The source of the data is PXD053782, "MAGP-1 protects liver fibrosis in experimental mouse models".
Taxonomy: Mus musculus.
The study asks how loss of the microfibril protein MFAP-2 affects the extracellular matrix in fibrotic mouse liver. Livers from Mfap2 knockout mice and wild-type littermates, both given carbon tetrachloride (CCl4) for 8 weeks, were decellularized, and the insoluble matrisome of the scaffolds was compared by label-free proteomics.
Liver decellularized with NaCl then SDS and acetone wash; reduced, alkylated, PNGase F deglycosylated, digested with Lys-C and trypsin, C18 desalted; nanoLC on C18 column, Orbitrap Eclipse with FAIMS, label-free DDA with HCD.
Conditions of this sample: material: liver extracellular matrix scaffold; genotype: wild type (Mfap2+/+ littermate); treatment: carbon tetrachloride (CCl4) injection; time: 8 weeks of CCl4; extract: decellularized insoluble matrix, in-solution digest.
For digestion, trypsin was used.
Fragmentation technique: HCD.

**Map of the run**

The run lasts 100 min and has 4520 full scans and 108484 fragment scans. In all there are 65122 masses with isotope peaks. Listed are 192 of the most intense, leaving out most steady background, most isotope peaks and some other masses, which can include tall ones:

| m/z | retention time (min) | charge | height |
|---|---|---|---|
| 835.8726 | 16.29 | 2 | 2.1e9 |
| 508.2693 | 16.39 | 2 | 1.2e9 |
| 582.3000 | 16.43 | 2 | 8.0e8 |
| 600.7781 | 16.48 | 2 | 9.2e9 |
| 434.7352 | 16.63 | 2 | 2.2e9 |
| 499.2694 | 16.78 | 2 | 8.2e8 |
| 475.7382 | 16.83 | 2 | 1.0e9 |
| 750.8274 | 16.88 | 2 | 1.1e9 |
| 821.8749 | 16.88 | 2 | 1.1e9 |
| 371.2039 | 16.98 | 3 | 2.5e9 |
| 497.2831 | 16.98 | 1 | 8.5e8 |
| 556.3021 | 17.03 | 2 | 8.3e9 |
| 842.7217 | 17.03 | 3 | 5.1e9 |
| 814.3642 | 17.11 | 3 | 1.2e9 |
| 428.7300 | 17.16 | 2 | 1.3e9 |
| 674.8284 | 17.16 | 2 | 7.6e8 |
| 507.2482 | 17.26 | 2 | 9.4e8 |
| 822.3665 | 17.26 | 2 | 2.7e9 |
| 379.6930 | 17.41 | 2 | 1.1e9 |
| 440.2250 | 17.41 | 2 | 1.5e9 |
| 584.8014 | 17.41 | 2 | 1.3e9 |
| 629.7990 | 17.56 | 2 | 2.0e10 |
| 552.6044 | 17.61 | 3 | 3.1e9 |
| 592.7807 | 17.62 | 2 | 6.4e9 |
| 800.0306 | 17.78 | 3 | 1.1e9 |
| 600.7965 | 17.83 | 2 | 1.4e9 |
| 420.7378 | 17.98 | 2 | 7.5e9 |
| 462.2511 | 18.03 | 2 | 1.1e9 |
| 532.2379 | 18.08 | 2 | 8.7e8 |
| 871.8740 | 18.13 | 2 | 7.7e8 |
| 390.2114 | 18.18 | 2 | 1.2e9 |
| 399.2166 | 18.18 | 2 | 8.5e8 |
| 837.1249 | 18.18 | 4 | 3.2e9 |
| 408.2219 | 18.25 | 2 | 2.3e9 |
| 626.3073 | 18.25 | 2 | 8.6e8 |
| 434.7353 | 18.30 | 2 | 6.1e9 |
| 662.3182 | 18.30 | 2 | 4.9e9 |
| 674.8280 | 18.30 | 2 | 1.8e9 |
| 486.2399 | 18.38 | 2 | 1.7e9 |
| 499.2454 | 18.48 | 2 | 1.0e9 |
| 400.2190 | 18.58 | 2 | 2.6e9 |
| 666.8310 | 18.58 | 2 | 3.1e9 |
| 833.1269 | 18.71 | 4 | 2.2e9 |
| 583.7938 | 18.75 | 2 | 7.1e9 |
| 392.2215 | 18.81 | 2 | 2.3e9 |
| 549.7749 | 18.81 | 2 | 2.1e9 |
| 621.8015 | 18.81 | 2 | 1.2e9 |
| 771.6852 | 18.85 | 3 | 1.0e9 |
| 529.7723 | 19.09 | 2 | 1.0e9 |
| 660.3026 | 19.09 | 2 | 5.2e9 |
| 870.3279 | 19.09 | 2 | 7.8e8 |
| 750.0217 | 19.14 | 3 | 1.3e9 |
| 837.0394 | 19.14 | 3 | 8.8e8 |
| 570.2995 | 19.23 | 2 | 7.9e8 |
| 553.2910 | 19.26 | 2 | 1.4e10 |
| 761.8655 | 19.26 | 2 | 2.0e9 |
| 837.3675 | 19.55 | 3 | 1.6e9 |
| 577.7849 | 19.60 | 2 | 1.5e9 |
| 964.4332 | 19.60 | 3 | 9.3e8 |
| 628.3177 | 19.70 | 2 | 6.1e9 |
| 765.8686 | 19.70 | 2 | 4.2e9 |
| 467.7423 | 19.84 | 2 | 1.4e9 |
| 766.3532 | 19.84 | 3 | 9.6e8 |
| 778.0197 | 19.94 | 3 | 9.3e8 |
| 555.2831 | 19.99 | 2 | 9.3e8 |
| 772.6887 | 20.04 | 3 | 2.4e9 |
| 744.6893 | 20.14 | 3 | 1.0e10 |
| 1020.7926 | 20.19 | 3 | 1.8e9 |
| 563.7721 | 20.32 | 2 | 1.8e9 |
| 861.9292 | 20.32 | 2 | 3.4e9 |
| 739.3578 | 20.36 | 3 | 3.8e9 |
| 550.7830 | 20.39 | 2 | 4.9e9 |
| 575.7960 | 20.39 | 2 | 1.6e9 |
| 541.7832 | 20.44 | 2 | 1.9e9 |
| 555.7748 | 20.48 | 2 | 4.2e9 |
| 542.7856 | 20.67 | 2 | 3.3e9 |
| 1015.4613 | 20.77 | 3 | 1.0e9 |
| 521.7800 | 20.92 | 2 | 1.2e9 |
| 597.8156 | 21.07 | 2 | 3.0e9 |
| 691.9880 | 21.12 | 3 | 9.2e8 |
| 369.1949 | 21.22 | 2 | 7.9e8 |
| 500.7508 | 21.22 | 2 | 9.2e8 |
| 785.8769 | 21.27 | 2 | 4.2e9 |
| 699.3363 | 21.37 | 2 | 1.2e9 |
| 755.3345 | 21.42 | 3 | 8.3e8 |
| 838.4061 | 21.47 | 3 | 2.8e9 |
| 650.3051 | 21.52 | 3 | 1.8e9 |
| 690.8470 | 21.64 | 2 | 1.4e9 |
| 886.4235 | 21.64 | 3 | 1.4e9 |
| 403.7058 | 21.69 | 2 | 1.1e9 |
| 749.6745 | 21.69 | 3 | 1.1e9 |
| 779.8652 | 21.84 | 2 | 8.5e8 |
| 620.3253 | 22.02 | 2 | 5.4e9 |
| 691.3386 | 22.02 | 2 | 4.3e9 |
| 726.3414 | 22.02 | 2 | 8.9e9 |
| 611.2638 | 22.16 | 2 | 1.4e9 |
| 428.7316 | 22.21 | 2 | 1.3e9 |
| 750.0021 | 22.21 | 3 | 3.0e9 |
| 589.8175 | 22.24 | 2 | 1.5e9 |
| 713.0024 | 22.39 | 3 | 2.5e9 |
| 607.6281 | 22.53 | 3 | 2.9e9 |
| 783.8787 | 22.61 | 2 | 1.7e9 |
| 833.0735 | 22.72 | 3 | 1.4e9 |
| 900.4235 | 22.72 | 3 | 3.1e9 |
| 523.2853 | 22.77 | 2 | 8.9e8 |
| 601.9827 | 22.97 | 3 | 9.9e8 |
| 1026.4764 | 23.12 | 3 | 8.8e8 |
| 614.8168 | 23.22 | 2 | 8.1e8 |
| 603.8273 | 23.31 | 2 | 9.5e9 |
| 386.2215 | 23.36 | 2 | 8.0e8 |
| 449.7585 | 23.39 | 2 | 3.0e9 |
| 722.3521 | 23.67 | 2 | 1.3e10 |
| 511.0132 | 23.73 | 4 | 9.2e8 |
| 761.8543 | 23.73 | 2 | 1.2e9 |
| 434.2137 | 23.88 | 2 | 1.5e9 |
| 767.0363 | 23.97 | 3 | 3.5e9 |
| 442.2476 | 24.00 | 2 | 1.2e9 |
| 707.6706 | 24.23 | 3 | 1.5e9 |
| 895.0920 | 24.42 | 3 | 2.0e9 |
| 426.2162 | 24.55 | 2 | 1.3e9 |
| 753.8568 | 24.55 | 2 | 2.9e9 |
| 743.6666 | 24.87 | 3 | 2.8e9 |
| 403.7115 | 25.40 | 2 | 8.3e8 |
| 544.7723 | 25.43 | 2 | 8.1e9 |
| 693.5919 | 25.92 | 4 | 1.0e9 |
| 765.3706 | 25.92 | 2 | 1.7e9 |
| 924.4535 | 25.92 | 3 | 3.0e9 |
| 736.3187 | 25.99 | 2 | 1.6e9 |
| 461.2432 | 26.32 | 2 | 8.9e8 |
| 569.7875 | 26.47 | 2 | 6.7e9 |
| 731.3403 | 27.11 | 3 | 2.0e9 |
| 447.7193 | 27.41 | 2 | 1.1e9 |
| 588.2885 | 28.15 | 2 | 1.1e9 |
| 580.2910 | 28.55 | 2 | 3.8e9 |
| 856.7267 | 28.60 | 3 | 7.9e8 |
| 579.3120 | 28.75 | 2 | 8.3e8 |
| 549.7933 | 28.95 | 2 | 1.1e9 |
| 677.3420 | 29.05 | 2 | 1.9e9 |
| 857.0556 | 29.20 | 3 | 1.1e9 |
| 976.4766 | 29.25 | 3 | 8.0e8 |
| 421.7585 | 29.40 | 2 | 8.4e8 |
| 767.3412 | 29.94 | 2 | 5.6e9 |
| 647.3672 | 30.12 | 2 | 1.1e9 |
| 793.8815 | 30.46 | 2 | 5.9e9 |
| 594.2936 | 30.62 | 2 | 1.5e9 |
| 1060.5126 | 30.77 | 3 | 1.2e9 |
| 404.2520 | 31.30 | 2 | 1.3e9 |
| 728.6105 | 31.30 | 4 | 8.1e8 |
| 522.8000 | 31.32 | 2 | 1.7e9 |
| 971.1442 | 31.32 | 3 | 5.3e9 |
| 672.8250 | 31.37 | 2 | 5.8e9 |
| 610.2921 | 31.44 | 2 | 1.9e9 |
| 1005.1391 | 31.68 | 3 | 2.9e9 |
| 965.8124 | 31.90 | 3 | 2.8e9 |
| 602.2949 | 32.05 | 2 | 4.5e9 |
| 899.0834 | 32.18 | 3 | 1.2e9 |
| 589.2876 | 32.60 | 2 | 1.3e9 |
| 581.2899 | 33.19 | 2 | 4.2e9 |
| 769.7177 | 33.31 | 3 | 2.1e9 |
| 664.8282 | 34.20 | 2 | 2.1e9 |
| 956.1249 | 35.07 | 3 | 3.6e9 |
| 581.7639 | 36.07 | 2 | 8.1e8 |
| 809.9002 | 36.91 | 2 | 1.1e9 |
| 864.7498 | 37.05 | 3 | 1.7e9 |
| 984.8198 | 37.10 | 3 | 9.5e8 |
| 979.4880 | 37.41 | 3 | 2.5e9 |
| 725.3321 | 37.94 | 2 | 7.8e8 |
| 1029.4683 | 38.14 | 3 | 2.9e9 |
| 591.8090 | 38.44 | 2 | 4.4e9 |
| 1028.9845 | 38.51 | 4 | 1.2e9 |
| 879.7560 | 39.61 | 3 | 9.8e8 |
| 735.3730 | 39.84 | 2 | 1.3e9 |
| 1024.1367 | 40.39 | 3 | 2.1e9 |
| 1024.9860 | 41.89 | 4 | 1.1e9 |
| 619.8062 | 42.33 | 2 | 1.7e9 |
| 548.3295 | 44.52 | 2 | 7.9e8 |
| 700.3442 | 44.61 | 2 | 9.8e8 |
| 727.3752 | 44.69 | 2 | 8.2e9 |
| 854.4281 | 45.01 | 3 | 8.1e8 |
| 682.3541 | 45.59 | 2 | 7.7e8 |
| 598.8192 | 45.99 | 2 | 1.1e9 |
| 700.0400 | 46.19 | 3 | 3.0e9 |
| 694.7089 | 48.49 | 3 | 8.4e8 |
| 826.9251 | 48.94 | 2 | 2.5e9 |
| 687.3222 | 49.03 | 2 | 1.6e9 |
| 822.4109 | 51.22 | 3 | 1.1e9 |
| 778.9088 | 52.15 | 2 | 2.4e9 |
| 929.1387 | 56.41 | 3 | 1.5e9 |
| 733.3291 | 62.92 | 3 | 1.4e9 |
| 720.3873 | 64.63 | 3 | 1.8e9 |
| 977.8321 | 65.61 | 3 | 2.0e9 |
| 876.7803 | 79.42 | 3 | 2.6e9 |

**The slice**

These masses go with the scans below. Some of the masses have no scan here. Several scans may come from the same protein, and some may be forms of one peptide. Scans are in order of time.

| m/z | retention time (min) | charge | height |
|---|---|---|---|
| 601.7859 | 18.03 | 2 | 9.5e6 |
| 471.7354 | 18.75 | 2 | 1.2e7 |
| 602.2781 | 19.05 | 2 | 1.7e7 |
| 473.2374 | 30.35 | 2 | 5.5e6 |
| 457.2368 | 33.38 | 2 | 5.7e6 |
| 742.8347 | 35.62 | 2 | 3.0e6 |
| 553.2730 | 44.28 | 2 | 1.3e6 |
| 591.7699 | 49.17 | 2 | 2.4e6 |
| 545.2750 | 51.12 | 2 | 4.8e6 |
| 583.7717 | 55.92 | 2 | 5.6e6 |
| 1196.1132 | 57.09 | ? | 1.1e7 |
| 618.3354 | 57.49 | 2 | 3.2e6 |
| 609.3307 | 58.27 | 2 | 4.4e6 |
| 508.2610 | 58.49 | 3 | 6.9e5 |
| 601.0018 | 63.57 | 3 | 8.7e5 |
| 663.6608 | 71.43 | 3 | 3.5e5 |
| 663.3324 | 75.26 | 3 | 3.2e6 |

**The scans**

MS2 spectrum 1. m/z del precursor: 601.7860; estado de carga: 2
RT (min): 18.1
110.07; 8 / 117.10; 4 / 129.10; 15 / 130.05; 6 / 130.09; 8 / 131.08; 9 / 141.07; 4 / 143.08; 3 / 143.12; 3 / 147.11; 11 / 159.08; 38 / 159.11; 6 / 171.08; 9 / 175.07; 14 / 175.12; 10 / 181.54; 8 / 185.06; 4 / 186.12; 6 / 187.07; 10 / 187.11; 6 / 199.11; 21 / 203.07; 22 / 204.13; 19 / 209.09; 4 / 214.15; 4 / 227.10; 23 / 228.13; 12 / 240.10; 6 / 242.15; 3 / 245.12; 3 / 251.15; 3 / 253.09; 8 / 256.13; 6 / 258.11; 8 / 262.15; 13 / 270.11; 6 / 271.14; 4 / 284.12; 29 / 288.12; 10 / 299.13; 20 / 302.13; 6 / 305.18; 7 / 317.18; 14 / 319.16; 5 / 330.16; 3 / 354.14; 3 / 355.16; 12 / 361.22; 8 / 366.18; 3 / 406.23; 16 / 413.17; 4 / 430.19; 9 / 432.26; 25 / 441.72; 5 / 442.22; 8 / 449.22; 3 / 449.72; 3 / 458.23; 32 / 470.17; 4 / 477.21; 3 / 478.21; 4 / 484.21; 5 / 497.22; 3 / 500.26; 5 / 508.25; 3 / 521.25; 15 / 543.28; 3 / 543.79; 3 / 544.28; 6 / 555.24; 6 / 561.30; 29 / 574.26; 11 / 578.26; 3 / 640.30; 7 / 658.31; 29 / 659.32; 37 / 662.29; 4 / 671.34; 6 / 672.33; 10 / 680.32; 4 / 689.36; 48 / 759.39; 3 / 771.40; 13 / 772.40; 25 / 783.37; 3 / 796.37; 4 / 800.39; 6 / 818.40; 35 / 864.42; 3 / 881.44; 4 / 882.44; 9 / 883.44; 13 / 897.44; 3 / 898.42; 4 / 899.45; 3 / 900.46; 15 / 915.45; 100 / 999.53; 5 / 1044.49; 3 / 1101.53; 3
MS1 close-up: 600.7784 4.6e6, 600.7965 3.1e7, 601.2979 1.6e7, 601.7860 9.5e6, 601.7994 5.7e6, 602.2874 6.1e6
Peak assignments:
mz,ion
131.08,a2
141.07,b2-H2O
159.08,b2
175.12,y1
245.12,y2-NH3
262.15,y2
270.11,b3-H2O
284.12,internal GEP
288.12,b3
355.16,internal PEQ
361.22,y3
413.17,internal GEPE
432.26,y4
449.22,y8-H2O++
449.72,y8-NH3++
458.23,y8++
543.28,y5-H2O
555.24,internal PEQEA
561.30,y5
671.34,y6-H2O
672.33,y6-NH3
689.36,y6
800.39,y7-H2O
818.40,y7
897.44,y8-H2O
898.42,y8-NH3
915.45,y8
1044.49,y9
Best hit: TGEPEQEAVSR (very high, 99%)
Protein: Drebrin-like protein (Dbnl, Q62418)
Probable co-eluting peptide: DSVQIHDTTGK (2+), giving y1 147.11, b2 203.07, y2 204.13, b3 302.13, y3 305.18, y4 406.23, b4 430.19, y5 521.25, y6 658.31, y7 771.40

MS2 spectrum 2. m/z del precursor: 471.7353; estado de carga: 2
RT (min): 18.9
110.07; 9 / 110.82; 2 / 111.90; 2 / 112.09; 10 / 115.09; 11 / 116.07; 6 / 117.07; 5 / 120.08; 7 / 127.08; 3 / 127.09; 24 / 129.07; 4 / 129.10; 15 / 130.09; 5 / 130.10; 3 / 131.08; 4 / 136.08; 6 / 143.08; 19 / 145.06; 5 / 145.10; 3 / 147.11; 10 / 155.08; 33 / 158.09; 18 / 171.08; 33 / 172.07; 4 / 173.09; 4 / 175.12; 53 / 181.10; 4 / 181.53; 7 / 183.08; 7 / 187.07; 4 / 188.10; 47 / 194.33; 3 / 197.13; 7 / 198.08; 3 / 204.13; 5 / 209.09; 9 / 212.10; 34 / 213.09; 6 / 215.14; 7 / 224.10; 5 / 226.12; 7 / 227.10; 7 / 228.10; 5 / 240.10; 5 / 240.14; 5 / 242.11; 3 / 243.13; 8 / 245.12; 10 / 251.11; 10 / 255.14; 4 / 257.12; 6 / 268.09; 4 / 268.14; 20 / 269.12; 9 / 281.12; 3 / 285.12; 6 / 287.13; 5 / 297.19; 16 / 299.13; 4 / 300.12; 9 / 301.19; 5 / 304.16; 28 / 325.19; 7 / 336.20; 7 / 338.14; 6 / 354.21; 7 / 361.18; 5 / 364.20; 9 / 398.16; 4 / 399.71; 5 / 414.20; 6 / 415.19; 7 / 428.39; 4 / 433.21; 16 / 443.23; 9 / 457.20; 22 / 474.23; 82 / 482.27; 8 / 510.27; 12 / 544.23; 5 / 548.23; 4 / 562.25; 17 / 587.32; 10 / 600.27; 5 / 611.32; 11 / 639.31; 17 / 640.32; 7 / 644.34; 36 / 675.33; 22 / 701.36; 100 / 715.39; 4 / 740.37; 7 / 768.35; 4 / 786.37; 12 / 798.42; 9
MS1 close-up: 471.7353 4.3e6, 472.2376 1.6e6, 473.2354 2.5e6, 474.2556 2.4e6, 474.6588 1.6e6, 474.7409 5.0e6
Peak assignments:
mz,ion
112.09,imm. R-NH3
158.09,y1-NH3
175.12,y1
240.14,a2
251.11,b2-NH3
268.14,b2
287.13,y2-NH3
304.16,y2
364.20,b3-NH3
415.19,y3-H2O
433.21,y3
482.27,a4
510.27,b4
544.23,y4-H2O
562.25,y4
611.32,a5
639.31,b5
675.33,y5
768.35,b6
Best hit: [-17.0265]-QRLEEER (very high, 99%)
Protein: Drebrin-like protein (Dbnl, Q62418)

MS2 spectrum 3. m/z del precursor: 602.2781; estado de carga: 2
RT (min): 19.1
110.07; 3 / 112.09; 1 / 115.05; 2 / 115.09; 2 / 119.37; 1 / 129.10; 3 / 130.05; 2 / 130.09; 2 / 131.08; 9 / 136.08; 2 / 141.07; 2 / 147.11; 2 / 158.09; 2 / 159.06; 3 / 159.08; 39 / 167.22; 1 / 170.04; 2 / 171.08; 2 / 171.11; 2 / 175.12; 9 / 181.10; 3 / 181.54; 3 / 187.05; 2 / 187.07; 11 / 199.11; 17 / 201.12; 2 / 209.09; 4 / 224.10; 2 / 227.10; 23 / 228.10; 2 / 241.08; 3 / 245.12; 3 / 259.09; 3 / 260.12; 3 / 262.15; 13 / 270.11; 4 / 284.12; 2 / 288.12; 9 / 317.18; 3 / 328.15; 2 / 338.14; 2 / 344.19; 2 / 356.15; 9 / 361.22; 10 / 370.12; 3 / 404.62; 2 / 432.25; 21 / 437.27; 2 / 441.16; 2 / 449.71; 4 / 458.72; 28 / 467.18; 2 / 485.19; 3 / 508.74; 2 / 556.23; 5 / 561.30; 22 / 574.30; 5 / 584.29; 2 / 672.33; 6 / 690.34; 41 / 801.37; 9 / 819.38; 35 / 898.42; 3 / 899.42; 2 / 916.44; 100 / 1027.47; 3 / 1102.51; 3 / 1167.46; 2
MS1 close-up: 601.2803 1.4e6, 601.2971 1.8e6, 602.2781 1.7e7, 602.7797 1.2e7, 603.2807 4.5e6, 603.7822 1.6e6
Against scan 1, this peptide measures about 0.98 Da heavier. Recurring here: that scan's b2, b3, y1, y2, y3, y4 and y5. Shifted by that mass, divided by the ion's charge: that scan's y6 to 690.34, y7 to 819.38, y8 to 916.44, y8++ to 458.72.
Peak assignments:
mz,ion
112.09,imm. R-NH3
131.08,a2
141.07,b2-H2O
158.09,y1-NH3
159.08,b2
171.11,internal AV
175.12,y1
187.07,internal GE
199.11,internal EP-CO
209.09,internal EP-H2O
227.10,internal EP
241.08,internal EQ[+0.9840]-H2O
245.12,y2-NH3
259.09,internal EQ[+0.9840]
260.12,a3
262.15,y2
270.11,b3-H2O
284.12,internal GEP
288.12,b3
338.14,internal EPE-H2O
344.19,y3-NH3
356.15,internal EPE
361.22,y3
432.25,y4
449.71,y8-H2O++
458.72,y8++
485.19,internal EPEQ[+0.9840]
556.23,internal PEQ[+0.9840]EA
561.30,y5
672.33,y6-H2O
690.34,y6
801.37,y7-H2O
819.38,y7
898.42,y8-H2O
899.42,y8-NH3
916.44,y8
1027.47,y9-H2O
1102.51,y10
Best hit: TGEPEQ[+0.9840]EAVSR (very high, 99%)
Protein: Drebrin-like protein (Dbnl, Q62418)

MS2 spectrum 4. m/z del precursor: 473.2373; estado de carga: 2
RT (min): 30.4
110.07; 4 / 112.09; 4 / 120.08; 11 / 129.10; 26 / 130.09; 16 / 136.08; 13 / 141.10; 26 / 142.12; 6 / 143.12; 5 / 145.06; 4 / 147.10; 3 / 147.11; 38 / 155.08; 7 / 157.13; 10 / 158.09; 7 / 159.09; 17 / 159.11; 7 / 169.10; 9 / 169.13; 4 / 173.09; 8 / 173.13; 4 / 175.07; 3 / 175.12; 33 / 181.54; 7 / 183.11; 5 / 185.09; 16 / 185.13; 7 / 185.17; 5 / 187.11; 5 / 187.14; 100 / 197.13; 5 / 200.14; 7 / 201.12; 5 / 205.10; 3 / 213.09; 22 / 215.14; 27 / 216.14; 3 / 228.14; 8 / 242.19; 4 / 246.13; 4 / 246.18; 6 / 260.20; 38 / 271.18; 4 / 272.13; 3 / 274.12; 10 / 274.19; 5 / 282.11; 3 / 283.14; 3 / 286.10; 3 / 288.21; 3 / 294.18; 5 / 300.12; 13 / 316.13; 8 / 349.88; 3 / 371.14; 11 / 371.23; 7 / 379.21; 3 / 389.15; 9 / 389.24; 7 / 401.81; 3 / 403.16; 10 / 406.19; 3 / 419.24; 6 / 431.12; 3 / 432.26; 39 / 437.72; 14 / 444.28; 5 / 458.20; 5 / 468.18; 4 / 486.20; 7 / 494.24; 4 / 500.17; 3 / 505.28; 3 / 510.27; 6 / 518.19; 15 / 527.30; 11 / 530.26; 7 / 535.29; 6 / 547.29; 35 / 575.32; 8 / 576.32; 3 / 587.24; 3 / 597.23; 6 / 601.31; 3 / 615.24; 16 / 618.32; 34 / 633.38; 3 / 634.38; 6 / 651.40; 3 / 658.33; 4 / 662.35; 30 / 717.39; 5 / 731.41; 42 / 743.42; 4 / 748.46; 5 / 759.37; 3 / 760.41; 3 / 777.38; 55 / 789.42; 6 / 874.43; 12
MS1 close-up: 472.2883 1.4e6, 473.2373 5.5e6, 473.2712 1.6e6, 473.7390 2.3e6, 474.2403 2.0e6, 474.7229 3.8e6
Peak assignments:
mz,ion
129.10,y1-H2O
130.09,y1-NH3
141.10,a2
147.11,y1
159.09,imm. W
169.10,b2
242.19,y2-H2O
260.20,y2
300.12,internal PDS
371.14,internal DSW-H2O
371.23,y3-H2O
389.15,internal DSW
389.24,y3
403.16,internal SWE
437.72,y7++
486.20,internal PDSW
518.19,internal DSWE
575.32,y4
615.24,internal PDSWE
662.35,y5
759.37,y6-H2O
777.38,y6
874.43,y7
Best hit: APDSWEIK (very high, 99%)
Protein: Schlafen family member 5 (Slfn5, Q8CBA2)

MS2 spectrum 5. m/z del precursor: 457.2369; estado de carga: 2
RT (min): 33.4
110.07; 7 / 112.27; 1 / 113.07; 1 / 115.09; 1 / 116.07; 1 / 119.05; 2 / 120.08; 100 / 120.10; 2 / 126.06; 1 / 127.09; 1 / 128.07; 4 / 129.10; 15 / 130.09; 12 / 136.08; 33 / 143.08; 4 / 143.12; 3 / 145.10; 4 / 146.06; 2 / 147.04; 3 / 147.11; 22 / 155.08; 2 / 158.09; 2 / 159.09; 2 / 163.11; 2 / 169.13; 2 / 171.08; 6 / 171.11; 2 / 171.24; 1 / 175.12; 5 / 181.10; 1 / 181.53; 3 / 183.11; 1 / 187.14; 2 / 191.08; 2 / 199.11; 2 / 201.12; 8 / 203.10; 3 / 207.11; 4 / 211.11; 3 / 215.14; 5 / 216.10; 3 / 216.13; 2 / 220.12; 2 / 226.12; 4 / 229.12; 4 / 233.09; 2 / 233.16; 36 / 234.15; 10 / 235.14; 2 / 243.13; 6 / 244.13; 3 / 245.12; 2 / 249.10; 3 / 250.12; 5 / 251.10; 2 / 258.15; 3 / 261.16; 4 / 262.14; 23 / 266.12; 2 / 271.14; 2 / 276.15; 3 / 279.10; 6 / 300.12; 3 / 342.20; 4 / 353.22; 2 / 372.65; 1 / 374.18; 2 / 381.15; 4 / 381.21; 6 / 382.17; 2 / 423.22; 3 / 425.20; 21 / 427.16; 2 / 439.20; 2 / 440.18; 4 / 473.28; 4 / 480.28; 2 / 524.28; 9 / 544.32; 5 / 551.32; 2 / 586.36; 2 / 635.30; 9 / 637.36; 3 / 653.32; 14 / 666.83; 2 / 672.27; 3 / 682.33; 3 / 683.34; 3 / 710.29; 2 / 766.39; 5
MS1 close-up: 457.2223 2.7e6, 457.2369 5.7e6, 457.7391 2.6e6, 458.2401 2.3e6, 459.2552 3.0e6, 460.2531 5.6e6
Peak assignments:
mz,ion
120.08,imm. F
129.10,y1-H2O
130.09,y1-NH3
136.08,imm. Y
147.11,y1
201.12,internal EV-CO
211.11,internal EV-H2O
215.14,internal LE-CO
229.12,internal EV
233.16,a2
243.13,internal LE
244.13,y2-H2O
245.12,y2-NH3
251.10,internal YD-CO
261.16,b2
262.14,y2
279.10,internal YD
342.20,internal LEV
425.20,y3
524.28,y4
635.30,y5-H2O
653.32,y5
766.39,y6
Best hit: FLEVYDK (very high, 99%)
Protein: Schlafen family member 5 (Slfn5, Q8CBA2)

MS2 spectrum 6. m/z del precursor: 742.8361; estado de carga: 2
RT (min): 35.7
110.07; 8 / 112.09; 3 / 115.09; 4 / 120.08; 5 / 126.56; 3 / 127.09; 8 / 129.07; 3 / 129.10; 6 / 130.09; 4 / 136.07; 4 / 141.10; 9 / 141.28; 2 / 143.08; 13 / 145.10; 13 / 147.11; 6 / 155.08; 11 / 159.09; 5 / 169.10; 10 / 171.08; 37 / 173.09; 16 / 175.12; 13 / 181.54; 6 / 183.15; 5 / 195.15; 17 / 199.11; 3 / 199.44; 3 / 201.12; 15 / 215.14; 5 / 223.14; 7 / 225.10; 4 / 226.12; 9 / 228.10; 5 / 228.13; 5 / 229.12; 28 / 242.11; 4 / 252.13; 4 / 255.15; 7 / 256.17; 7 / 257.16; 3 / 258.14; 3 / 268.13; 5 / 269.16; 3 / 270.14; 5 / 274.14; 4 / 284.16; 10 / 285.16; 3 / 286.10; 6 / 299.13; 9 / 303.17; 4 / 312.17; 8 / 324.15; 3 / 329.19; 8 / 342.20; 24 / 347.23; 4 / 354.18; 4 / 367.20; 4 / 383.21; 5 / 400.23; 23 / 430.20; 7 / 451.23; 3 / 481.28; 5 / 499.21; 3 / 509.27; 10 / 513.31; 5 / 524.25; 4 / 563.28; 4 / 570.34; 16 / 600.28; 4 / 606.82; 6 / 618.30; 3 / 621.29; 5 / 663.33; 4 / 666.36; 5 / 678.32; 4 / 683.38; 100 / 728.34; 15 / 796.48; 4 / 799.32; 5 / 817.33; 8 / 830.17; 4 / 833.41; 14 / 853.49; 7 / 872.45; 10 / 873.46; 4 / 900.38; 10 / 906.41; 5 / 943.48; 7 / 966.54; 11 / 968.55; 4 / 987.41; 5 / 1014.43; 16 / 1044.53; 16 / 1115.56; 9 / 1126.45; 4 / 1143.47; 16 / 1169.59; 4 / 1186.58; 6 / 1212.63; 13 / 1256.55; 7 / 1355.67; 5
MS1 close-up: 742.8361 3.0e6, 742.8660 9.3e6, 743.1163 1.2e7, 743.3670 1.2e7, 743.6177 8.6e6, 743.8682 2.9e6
Peak assignments:
mz,ion
112.09,imm. R-NH3
120.08,imm. F
136.07,imm. Y
175.12,y1
201.12,a2
229.12,b2
451.23,y3
728.34,y5
900.38,y7
1014.43,y8
1126.45,y9-NH3
1143.47,y9
1256.55,y10
Best hit: VEIENGDYNFER (very high, 99%)
Protein: Schlafen family member 5 (Slfn5, Q8CBA2)

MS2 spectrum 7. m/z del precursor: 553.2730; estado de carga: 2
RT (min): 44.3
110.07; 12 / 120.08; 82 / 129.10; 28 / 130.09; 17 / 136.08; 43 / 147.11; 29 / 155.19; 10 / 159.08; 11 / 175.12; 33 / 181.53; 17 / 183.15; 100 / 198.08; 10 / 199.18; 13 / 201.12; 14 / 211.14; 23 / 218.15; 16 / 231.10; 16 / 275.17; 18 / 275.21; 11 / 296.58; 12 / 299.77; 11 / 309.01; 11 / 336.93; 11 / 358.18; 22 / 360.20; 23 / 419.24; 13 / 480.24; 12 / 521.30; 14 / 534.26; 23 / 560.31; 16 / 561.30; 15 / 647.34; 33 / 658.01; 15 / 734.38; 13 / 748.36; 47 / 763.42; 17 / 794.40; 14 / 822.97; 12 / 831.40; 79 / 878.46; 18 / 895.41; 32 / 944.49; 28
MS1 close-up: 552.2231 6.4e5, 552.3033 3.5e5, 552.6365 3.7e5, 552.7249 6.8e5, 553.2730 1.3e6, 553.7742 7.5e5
Peak assignments:
mz,ion
175.12,y1
183.15,a2
211.14,b2
358.18,b3
419.24,y3
534.26,y4
748.36,y6
831.40,y7-CH4SO
944.49,y8-CH4SO
Best hit: PIM[+15.9949]VDDIMR (very high, 99%)
Protein: Protein C19orf12 homolog (Q8WUR0)

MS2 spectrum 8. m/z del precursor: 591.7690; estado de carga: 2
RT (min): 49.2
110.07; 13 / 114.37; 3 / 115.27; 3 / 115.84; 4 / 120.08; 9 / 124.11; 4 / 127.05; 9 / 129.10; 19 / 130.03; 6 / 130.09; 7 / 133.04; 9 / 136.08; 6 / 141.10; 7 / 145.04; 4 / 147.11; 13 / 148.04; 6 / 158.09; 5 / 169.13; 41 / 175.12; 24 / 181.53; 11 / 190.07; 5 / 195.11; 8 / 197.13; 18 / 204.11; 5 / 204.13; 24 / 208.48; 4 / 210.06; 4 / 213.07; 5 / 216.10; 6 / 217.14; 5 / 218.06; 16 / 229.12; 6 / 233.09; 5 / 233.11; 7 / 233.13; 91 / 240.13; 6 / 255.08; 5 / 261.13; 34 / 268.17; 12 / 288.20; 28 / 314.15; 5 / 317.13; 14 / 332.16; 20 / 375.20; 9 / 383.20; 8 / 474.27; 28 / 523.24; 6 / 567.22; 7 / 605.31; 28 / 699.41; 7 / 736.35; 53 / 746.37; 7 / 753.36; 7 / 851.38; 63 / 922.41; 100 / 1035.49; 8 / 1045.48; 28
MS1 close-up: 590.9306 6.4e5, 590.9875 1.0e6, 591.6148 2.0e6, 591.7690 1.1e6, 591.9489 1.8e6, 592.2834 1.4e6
Peak assignments:
mz,ion
158.09,y1-NH3
175.12,y1
197.13,b2-CH4SO
233.13,a2
261.13,b2
268.17,b3-CH4SO
288.20,y2
314.15,b3-H2O
332.16,b3
383.20,b4-CH4SO
474.27,y4
605.31,y5
736.35,y6
851.38,y7
922.41,y8
1035.49,y9
Best hit: M[+15.9949]LADMMGQ[+0.9840]LR (very high, 98%)
Protein: Tetratricopeptide repeat protein 36 (Ttc36, Q8VBW8)

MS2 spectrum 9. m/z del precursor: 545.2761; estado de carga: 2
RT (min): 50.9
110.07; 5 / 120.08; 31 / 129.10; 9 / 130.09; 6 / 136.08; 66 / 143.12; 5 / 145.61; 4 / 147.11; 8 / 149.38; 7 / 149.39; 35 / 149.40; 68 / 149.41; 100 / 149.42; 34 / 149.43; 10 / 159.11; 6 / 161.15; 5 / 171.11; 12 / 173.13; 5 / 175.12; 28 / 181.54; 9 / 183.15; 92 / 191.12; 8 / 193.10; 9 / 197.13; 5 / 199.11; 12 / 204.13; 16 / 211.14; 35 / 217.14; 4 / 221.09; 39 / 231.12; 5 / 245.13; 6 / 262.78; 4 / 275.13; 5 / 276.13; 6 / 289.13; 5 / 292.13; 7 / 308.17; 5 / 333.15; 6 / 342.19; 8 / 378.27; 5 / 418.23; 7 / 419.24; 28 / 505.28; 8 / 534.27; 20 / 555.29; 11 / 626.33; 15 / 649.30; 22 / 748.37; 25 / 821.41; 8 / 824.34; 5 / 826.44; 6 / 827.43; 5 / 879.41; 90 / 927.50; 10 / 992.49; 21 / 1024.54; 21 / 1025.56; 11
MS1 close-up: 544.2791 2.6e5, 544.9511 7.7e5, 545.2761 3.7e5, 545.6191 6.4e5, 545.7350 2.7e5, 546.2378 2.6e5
Compared with scan 7, this peptide measures about 15.99 Da lighter. Shared peaks include that scan's b2, y1, y3, y4 and y6. Moved by the same mass: that scan's b3 to 342.19.
Peak assignments:
mz,ion
175.12,y1
183.15,a2
211.14,b2
289.13,y2-NH3
342.19,b3
419.24,y3
534.27,y4
649.30,y5
748.37,y6
879.41,y7
992.49,y8
Best hit: PIMVDDIMR (very high, 99%)
Protein: Protein C19orf12 homolog (Q8WUR0)
Probable co-eluting peptide: YGAFGLPTTVAHVDGK (3+), giving y1 147.11, y2 204.13, b2 221.09, b3 292.13, y4 418.23, y5 555.29, y6 626.33, y10 1024.54

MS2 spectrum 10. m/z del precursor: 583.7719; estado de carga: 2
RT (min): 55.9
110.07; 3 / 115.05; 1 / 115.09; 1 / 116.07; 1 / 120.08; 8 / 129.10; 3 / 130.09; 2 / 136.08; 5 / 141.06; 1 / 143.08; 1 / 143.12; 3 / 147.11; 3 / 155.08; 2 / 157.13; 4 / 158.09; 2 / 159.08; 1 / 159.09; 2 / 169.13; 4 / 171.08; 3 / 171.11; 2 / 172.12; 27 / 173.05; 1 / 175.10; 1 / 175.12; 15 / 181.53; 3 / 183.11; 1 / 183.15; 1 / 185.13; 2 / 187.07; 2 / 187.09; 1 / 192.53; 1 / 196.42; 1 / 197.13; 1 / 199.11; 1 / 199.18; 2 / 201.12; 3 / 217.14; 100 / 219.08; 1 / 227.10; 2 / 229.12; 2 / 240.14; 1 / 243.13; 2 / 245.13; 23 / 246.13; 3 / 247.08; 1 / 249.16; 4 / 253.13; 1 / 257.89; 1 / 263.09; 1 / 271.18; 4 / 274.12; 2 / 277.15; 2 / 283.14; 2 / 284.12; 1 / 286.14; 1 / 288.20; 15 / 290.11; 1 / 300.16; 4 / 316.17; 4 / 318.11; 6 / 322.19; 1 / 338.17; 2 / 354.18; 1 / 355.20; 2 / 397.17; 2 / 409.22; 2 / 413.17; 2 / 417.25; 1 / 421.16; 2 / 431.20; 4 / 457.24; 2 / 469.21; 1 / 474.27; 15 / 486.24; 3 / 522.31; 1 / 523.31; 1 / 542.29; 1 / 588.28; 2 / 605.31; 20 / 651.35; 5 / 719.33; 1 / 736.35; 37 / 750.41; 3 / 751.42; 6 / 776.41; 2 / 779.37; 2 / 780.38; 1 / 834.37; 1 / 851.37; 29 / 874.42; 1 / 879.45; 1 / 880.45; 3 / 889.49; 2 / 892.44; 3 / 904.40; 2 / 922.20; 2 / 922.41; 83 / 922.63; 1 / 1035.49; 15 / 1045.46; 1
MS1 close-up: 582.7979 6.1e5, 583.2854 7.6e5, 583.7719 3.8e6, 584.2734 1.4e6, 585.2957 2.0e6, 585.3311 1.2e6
Compared with scan 8, the neutral mass is about 15.99 Da lighter. The peaks in common include scan 8's y1, y2, y4, y5, y6, y7, y8 and y9. Shifted by that mass: that scan's b2 to 245.13, b3 to 316.17.
Peak assignments:
mz,ion
157.13,internal LA-CO
158.09,y1-NH3
159.08,internal AD-CO
175.12,y1
185.13,internal LA
187.07,internal AD
217.14,a2
219.08,internal DM-CO
243.13,internal Q[+0.9840]L
245.13,b2
247.08,internal DM
263.09,internal MM
271.18,y2-NH3
288.20,y2
300.16,internal LAD
316.17,b3
318.11,internal ADM
417.25,y3
431.20,b4
457.24,y4-NH3
474.27,y4
588.28,y5-NH3
605.31,y5
736.35,y6
851.37,y7
904.40,y8-H2O
922.41,y8
1035.49,y9
Best hit: MLADMMGQ[+0.9840]LR (very high, 99%)
Protein: Tetratricopeptide repeat protein 36 (Ttc36, Q8VBW8)

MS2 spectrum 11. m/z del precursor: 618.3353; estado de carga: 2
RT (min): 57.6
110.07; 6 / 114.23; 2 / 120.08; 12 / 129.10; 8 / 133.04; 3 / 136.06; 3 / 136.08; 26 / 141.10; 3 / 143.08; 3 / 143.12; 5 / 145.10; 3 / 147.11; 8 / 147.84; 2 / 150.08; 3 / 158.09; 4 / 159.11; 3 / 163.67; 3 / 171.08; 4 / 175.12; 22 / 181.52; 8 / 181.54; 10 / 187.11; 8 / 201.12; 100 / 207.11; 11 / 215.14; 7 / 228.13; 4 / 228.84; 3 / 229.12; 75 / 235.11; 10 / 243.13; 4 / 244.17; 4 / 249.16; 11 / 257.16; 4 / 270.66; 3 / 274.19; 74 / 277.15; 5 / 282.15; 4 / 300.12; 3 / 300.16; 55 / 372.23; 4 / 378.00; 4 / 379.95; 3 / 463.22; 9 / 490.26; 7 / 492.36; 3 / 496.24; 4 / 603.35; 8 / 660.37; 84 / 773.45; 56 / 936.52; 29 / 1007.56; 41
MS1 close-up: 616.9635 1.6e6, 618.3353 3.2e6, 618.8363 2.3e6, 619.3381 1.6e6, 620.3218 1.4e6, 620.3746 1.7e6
Peak assignments:
mz,ion
136.08,imm. Y
158.09,y1-NH3
175.12,y1
201.12,a2
207.11,internal AY-CO
215.14,internal IT
229.12,b2
235.11,internal AY
249.16,internal YL-CO
257.16,y2-NH3
274.19,y2
277.15,internal YL
282.15,b3-H2O
300.16,b3
463.22,b4
490.26,y4
603.35,y5
660.37,y6
773.45,y7
936.52,y8
1007.56,y9
Best hit: DIAYLGITDVR (very high, 99%)
Protein: Mannose-binding protein C (Mbl2, P41317)

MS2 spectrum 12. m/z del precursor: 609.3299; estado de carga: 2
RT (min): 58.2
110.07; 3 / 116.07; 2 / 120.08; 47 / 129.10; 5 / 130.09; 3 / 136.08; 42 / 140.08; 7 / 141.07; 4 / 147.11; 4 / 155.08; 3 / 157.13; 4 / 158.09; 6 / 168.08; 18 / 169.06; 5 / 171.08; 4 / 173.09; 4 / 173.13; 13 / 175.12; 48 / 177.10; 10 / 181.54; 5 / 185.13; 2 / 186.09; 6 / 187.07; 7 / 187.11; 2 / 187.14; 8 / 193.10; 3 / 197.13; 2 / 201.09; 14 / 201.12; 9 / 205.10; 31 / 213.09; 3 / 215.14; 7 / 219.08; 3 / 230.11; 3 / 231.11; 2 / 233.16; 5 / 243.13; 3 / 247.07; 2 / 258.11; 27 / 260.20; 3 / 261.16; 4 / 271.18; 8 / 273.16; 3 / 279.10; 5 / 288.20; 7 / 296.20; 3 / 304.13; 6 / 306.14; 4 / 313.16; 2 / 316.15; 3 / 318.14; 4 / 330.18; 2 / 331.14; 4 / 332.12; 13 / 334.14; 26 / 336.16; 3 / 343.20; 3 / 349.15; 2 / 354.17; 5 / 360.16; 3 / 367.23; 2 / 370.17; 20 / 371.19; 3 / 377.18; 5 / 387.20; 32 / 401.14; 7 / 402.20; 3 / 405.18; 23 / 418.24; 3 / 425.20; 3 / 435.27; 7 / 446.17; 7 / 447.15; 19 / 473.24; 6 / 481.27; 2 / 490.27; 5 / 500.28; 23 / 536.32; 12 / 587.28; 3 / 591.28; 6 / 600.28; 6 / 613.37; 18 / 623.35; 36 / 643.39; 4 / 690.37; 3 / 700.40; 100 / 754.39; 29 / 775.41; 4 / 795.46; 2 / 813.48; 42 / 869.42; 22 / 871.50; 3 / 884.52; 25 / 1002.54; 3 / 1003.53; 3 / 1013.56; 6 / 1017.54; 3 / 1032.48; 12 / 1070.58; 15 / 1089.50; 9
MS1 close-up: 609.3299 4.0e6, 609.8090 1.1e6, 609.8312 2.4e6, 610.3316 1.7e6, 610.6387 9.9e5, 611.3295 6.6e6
Peak assignments:
mz,ion
120.08,imm. F
157.13,internal AI-CO
158.09,y1-NH3
173.09,internal Q[+0.9840]A-CO
173.13,internal IS-CO
175.12,y1
177.10,a2
185.13,internal AI
187.07,internal GQ[+0.9840]
201.09,internal Q[+0.9840]A
201.12,internal IS
205.10,b2
213.09,internal PD
258.11,internal GQ[+0.9840]A
306.14,a3
334.14,b3
370.17,y3-NH3
377.18,a4
387.20,y3
405.18,b4
500.28,y4
587.28,b6-H2O
613.37,y5
700.40,y6
795.46,y7-H2O
813.48,y7
884.52,y8
1013.56,y9
1070.58,y10
Best hit: FGQ[+0.9840]AISLLPDR (very high, 99%)
Protein: Tetratricopeptide repeat protein 36 (Ttc36, Q8VBW8)

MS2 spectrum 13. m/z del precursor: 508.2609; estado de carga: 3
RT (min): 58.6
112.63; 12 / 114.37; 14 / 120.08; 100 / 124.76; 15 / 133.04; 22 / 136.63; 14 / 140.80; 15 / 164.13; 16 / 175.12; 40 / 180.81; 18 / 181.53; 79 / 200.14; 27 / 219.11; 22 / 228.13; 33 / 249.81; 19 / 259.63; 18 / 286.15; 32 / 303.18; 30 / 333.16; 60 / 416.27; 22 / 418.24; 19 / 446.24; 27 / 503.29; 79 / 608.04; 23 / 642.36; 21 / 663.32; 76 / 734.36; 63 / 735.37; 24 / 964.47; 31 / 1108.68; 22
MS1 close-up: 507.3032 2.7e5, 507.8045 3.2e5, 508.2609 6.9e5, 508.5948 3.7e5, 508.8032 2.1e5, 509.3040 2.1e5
Peak assignments:
mz,ion
120.08,imm. F
133.04,imm. C(cam)
175.12,y1
200.14,internal NI-CO
219.11,b2
228.13,internal NI
286.15,y2-NH3
303.18,y2
333.16,b3
416.27,y3
418.24,a4
446.24,b4
503.29,y4
642.36,b6-H2O
663.32,y5
734.36,y6
Best hit: FANILTEAC[+57.0215]SLQR (very high, 99%)
Protein: Acyl-coenzyme A synthetase ACSM3, mitochondrial (Acsm3, Q3UNX5)

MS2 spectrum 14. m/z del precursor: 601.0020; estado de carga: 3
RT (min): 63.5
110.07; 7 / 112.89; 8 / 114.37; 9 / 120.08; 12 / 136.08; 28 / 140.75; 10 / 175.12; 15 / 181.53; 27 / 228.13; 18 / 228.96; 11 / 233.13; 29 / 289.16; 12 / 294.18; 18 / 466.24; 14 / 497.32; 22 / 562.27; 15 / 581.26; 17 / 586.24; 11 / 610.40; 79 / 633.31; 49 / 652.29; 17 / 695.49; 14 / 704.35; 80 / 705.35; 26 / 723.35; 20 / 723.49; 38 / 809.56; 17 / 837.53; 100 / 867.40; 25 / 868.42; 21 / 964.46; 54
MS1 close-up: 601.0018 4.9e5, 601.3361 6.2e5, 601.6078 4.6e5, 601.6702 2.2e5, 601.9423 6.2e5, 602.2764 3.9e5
Peak assignments:
mz,ion
136.08,imm. Y
175.12,y1
228.13,internal LN
289.16,y2
497.32,b4
562.27,y4
610.40,b5
633.31,y5
695.49,a6
704.35,y6
723.49,b6
837.53,b7
964.46,y8
Best hit: RQLVLLNPYAALC[+57.0215]NR (very high, 99%)
Protein: Tetratricopeptide repeat protein 36 (Ttc36, Q8VBW8)

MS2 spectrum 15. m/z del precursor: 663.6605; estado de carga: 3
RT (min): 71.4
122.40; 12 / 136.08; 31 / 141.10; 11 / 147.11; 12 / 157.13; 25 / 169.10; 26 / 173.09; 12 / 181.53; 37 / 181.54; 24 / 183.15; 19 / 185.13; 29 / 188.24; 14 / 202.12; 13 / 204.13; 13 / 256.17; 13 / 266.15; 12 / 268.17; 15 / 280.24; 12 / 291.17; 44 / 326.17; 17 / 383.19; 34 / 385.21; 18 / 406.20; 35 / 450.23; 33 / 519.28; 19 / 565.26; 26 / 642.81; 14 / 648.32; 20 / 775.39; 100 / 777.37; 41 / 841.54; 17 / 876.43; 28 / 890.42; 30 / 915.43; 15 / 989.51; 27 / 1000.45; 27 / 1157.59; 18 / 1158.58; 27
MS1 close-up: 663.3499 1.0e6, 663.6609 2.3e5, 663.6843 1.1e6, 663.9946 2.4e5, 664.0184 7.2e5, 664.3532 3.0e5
Peak assignments:
mz,ion
147.11,y1
204.13,y2
291.17,y3
406.20,y4
519.28,y5
648.32,y6
777.37,y7
876.43,y8
989.51,y9
1000.45,b11
Best hit: VAGTGEGGLEELVEELN[+0.9840]SGK (high, 90%)
Protein: Drebrin-like protein (Dbnl, Q62418)

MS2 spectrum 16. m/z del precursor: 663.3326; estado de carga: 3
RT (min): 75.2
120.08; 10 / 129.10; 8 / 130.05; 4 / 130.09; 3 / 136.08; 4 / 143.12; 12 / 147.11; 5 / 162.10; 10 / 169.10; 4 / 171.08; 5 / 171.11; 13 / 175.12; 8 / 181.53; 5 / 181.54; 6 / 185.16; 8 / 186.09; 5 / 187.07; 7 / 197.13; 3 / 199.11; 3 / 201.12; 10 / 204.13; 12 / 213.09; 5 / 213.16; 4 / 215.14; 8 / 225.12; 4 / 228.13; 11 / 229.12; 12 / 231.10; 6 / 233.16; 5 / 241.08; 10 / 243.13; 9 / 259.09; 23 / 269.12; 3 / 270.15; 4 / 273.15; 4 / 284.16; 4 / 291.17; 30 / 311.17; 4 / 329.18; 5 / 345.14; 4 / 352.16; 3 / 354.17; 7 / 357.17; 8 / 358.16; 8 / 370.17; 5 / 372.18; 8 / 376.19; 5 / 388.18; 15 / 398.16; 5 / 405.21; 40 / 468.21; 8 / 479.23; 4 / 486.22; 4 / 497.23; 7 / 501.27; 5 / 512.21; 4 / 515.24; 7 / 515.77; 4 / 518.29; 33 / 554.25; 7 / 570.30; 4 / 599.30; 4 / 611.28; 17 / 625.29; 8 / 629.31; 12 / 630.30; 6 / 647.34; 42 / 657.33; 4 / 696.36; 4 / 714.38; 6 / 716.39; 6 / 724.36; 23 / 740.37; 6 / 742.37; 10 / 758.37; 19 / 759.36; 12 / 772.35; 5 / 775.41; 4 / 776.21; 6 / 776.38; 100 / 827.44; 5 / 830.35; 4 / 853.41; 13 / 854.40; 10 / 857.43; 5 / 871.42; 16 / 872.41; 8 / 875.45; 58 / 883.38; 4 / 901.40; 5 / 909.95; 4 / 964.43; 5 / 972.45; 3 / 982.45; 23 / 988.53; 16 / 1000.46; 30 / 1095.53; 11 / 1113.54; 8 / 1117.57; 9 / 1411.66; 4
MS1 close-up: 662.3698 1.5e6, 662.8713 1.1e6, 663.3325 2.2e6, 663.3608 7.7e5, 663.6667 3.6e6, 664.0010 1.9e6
Compared with scan 15, this peptide measures about 0.98 Da lighter. Shared peaks include that scan's b11, y1, y2 and y3. Shifted by that mass: that scan's y4 to 405.21, y5 to 518.29, y6 to 647.34, y7 to 776.38, y8 to 875.45.
Peak assignments:
mz,ion
129.10,y1-H2O
130.09,y1-NH3
143.12,a2
147.11,y1
171.11,b2
185.16,internal LV-CO
187.07,internal GE
201.12,internal VE-CO
204.13,y2
213.16,internal LV
215.14,internal LE-CO
225.12,internal LE-H2O
228.13,b3
229.12,internal VE
231.10,internal EE-CO
241.08,internal EE-H2O
243.13,internal LE
259.09,internal EE
273.15,y3-H2O
291.17,y3
311.17,b4-H2O
329.18,b4
345.14,internal GTGE
354.17,internal LEE-H2O
357.17,internal ELN
358.16,internal VEE
372.18,internal LEE
388.18,y4-NH3
405.21,y4
486.22,internal EELN
497.23,b6-H2O
501.27,y5-NH3
515.24,b6
518.29,y5
554.25,b7-H2O
611.28,b8-H2O
630.30,y6-NH3
647.34,y6
657.33,precursor-H2O+++
714.38,a9
724.36,b9-H2O
742.37,b9
758.37,y7-H2O
759.36,y7-NH3
776.38,y7
853.41,b10-H2O
857.43,y8-H2O
871.42,b10
872.41,y17-NH3++
875.45,y8
982.45,b11-H2O
988.53,y9
1000.46,b11
1095.53,b12-H2O
1113.54,b12
1117.57,y10
Best hit: VAGTGEGGLEELVEELNSGK (very high, 99%)
Protein: Drebrin-like protein (Dbnl, Q62418)

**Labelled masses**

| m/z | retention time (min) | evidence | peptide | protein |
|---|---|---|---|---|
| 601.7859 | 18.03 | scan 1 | TGEPEQEAVSR | Dbnl |
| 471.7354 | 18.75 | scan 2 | [-17.0265]-QRLEEER | Dbnl |
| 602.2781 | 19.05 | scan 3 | TGEPEQ[+0.9840]EAVSR | Dbnl |
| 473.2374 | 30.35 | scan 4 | APDSWEIK | Slfn5 |
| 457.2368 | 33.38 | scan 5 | FLEVYDK | Slfn5 |
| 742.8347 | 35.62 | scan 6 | VEIENGDYNFER | Slfn5 |
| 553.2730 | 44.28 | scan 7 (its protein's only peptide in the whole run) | PIM[+15.9949]VDDIMR | Protein C19orf12 homolog (Q8WUR0) (rests on one peptide) |
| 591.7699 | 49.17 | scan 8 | M[+15.9949]LADMMGQ[+0.9840]LR | Ttc36 |
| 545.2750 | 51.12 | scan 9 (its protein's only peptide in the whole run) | PIMVDDIMR | Protein C19orf12 homolog (Q8WUR0) (rests on one peptide) |
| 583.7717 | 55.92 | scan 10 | MLADMMGQ[+0.9840]LR | Ttc36 |
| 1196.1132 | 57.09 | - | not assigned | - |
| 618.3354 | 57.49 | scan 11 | DIAYLGITDVR | Mbl2 |
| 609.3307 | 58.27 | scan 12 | FGQ[+0.9840]AISLLPDR | Ttc36 |
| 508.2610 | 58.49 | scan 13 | FANILTEAC[+57.0215]SLQR | Acsm3 |
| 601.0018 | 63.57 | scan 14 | RQLVLLNPYAALC[+57.0215]NR | Ttc36 |
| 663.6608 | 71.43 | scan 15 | VAGTGEGGLEELVEELN[+0.9840]SGK | Dbnl |
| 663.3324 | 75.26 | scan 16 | VAGTGEGGLEELVEELNSGK | Dbnl |

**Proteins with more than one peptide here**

- Scans 1, 2, 3, 15 and 16: 3 peptides of Drebrin-like protein (Dbnl, Q62418). These scans cover residues 42-61, 203-209 and 240-250 of its 436 residues.
- Scans 4, 5 and 6: 3 peptides of Schlafen family member 5 (Slfn5, Q8CBA2). These scans cover residues 60-71, 276-282 and 305-312 of its 884 residues.
- Scans 8, 10, 12 and 14: 3 peptides of Tetratricopeptide repeat protein 36 (Ttc36, Q8VBW8). These scans cover residues 71-81 and 156-180 of its 186 residues.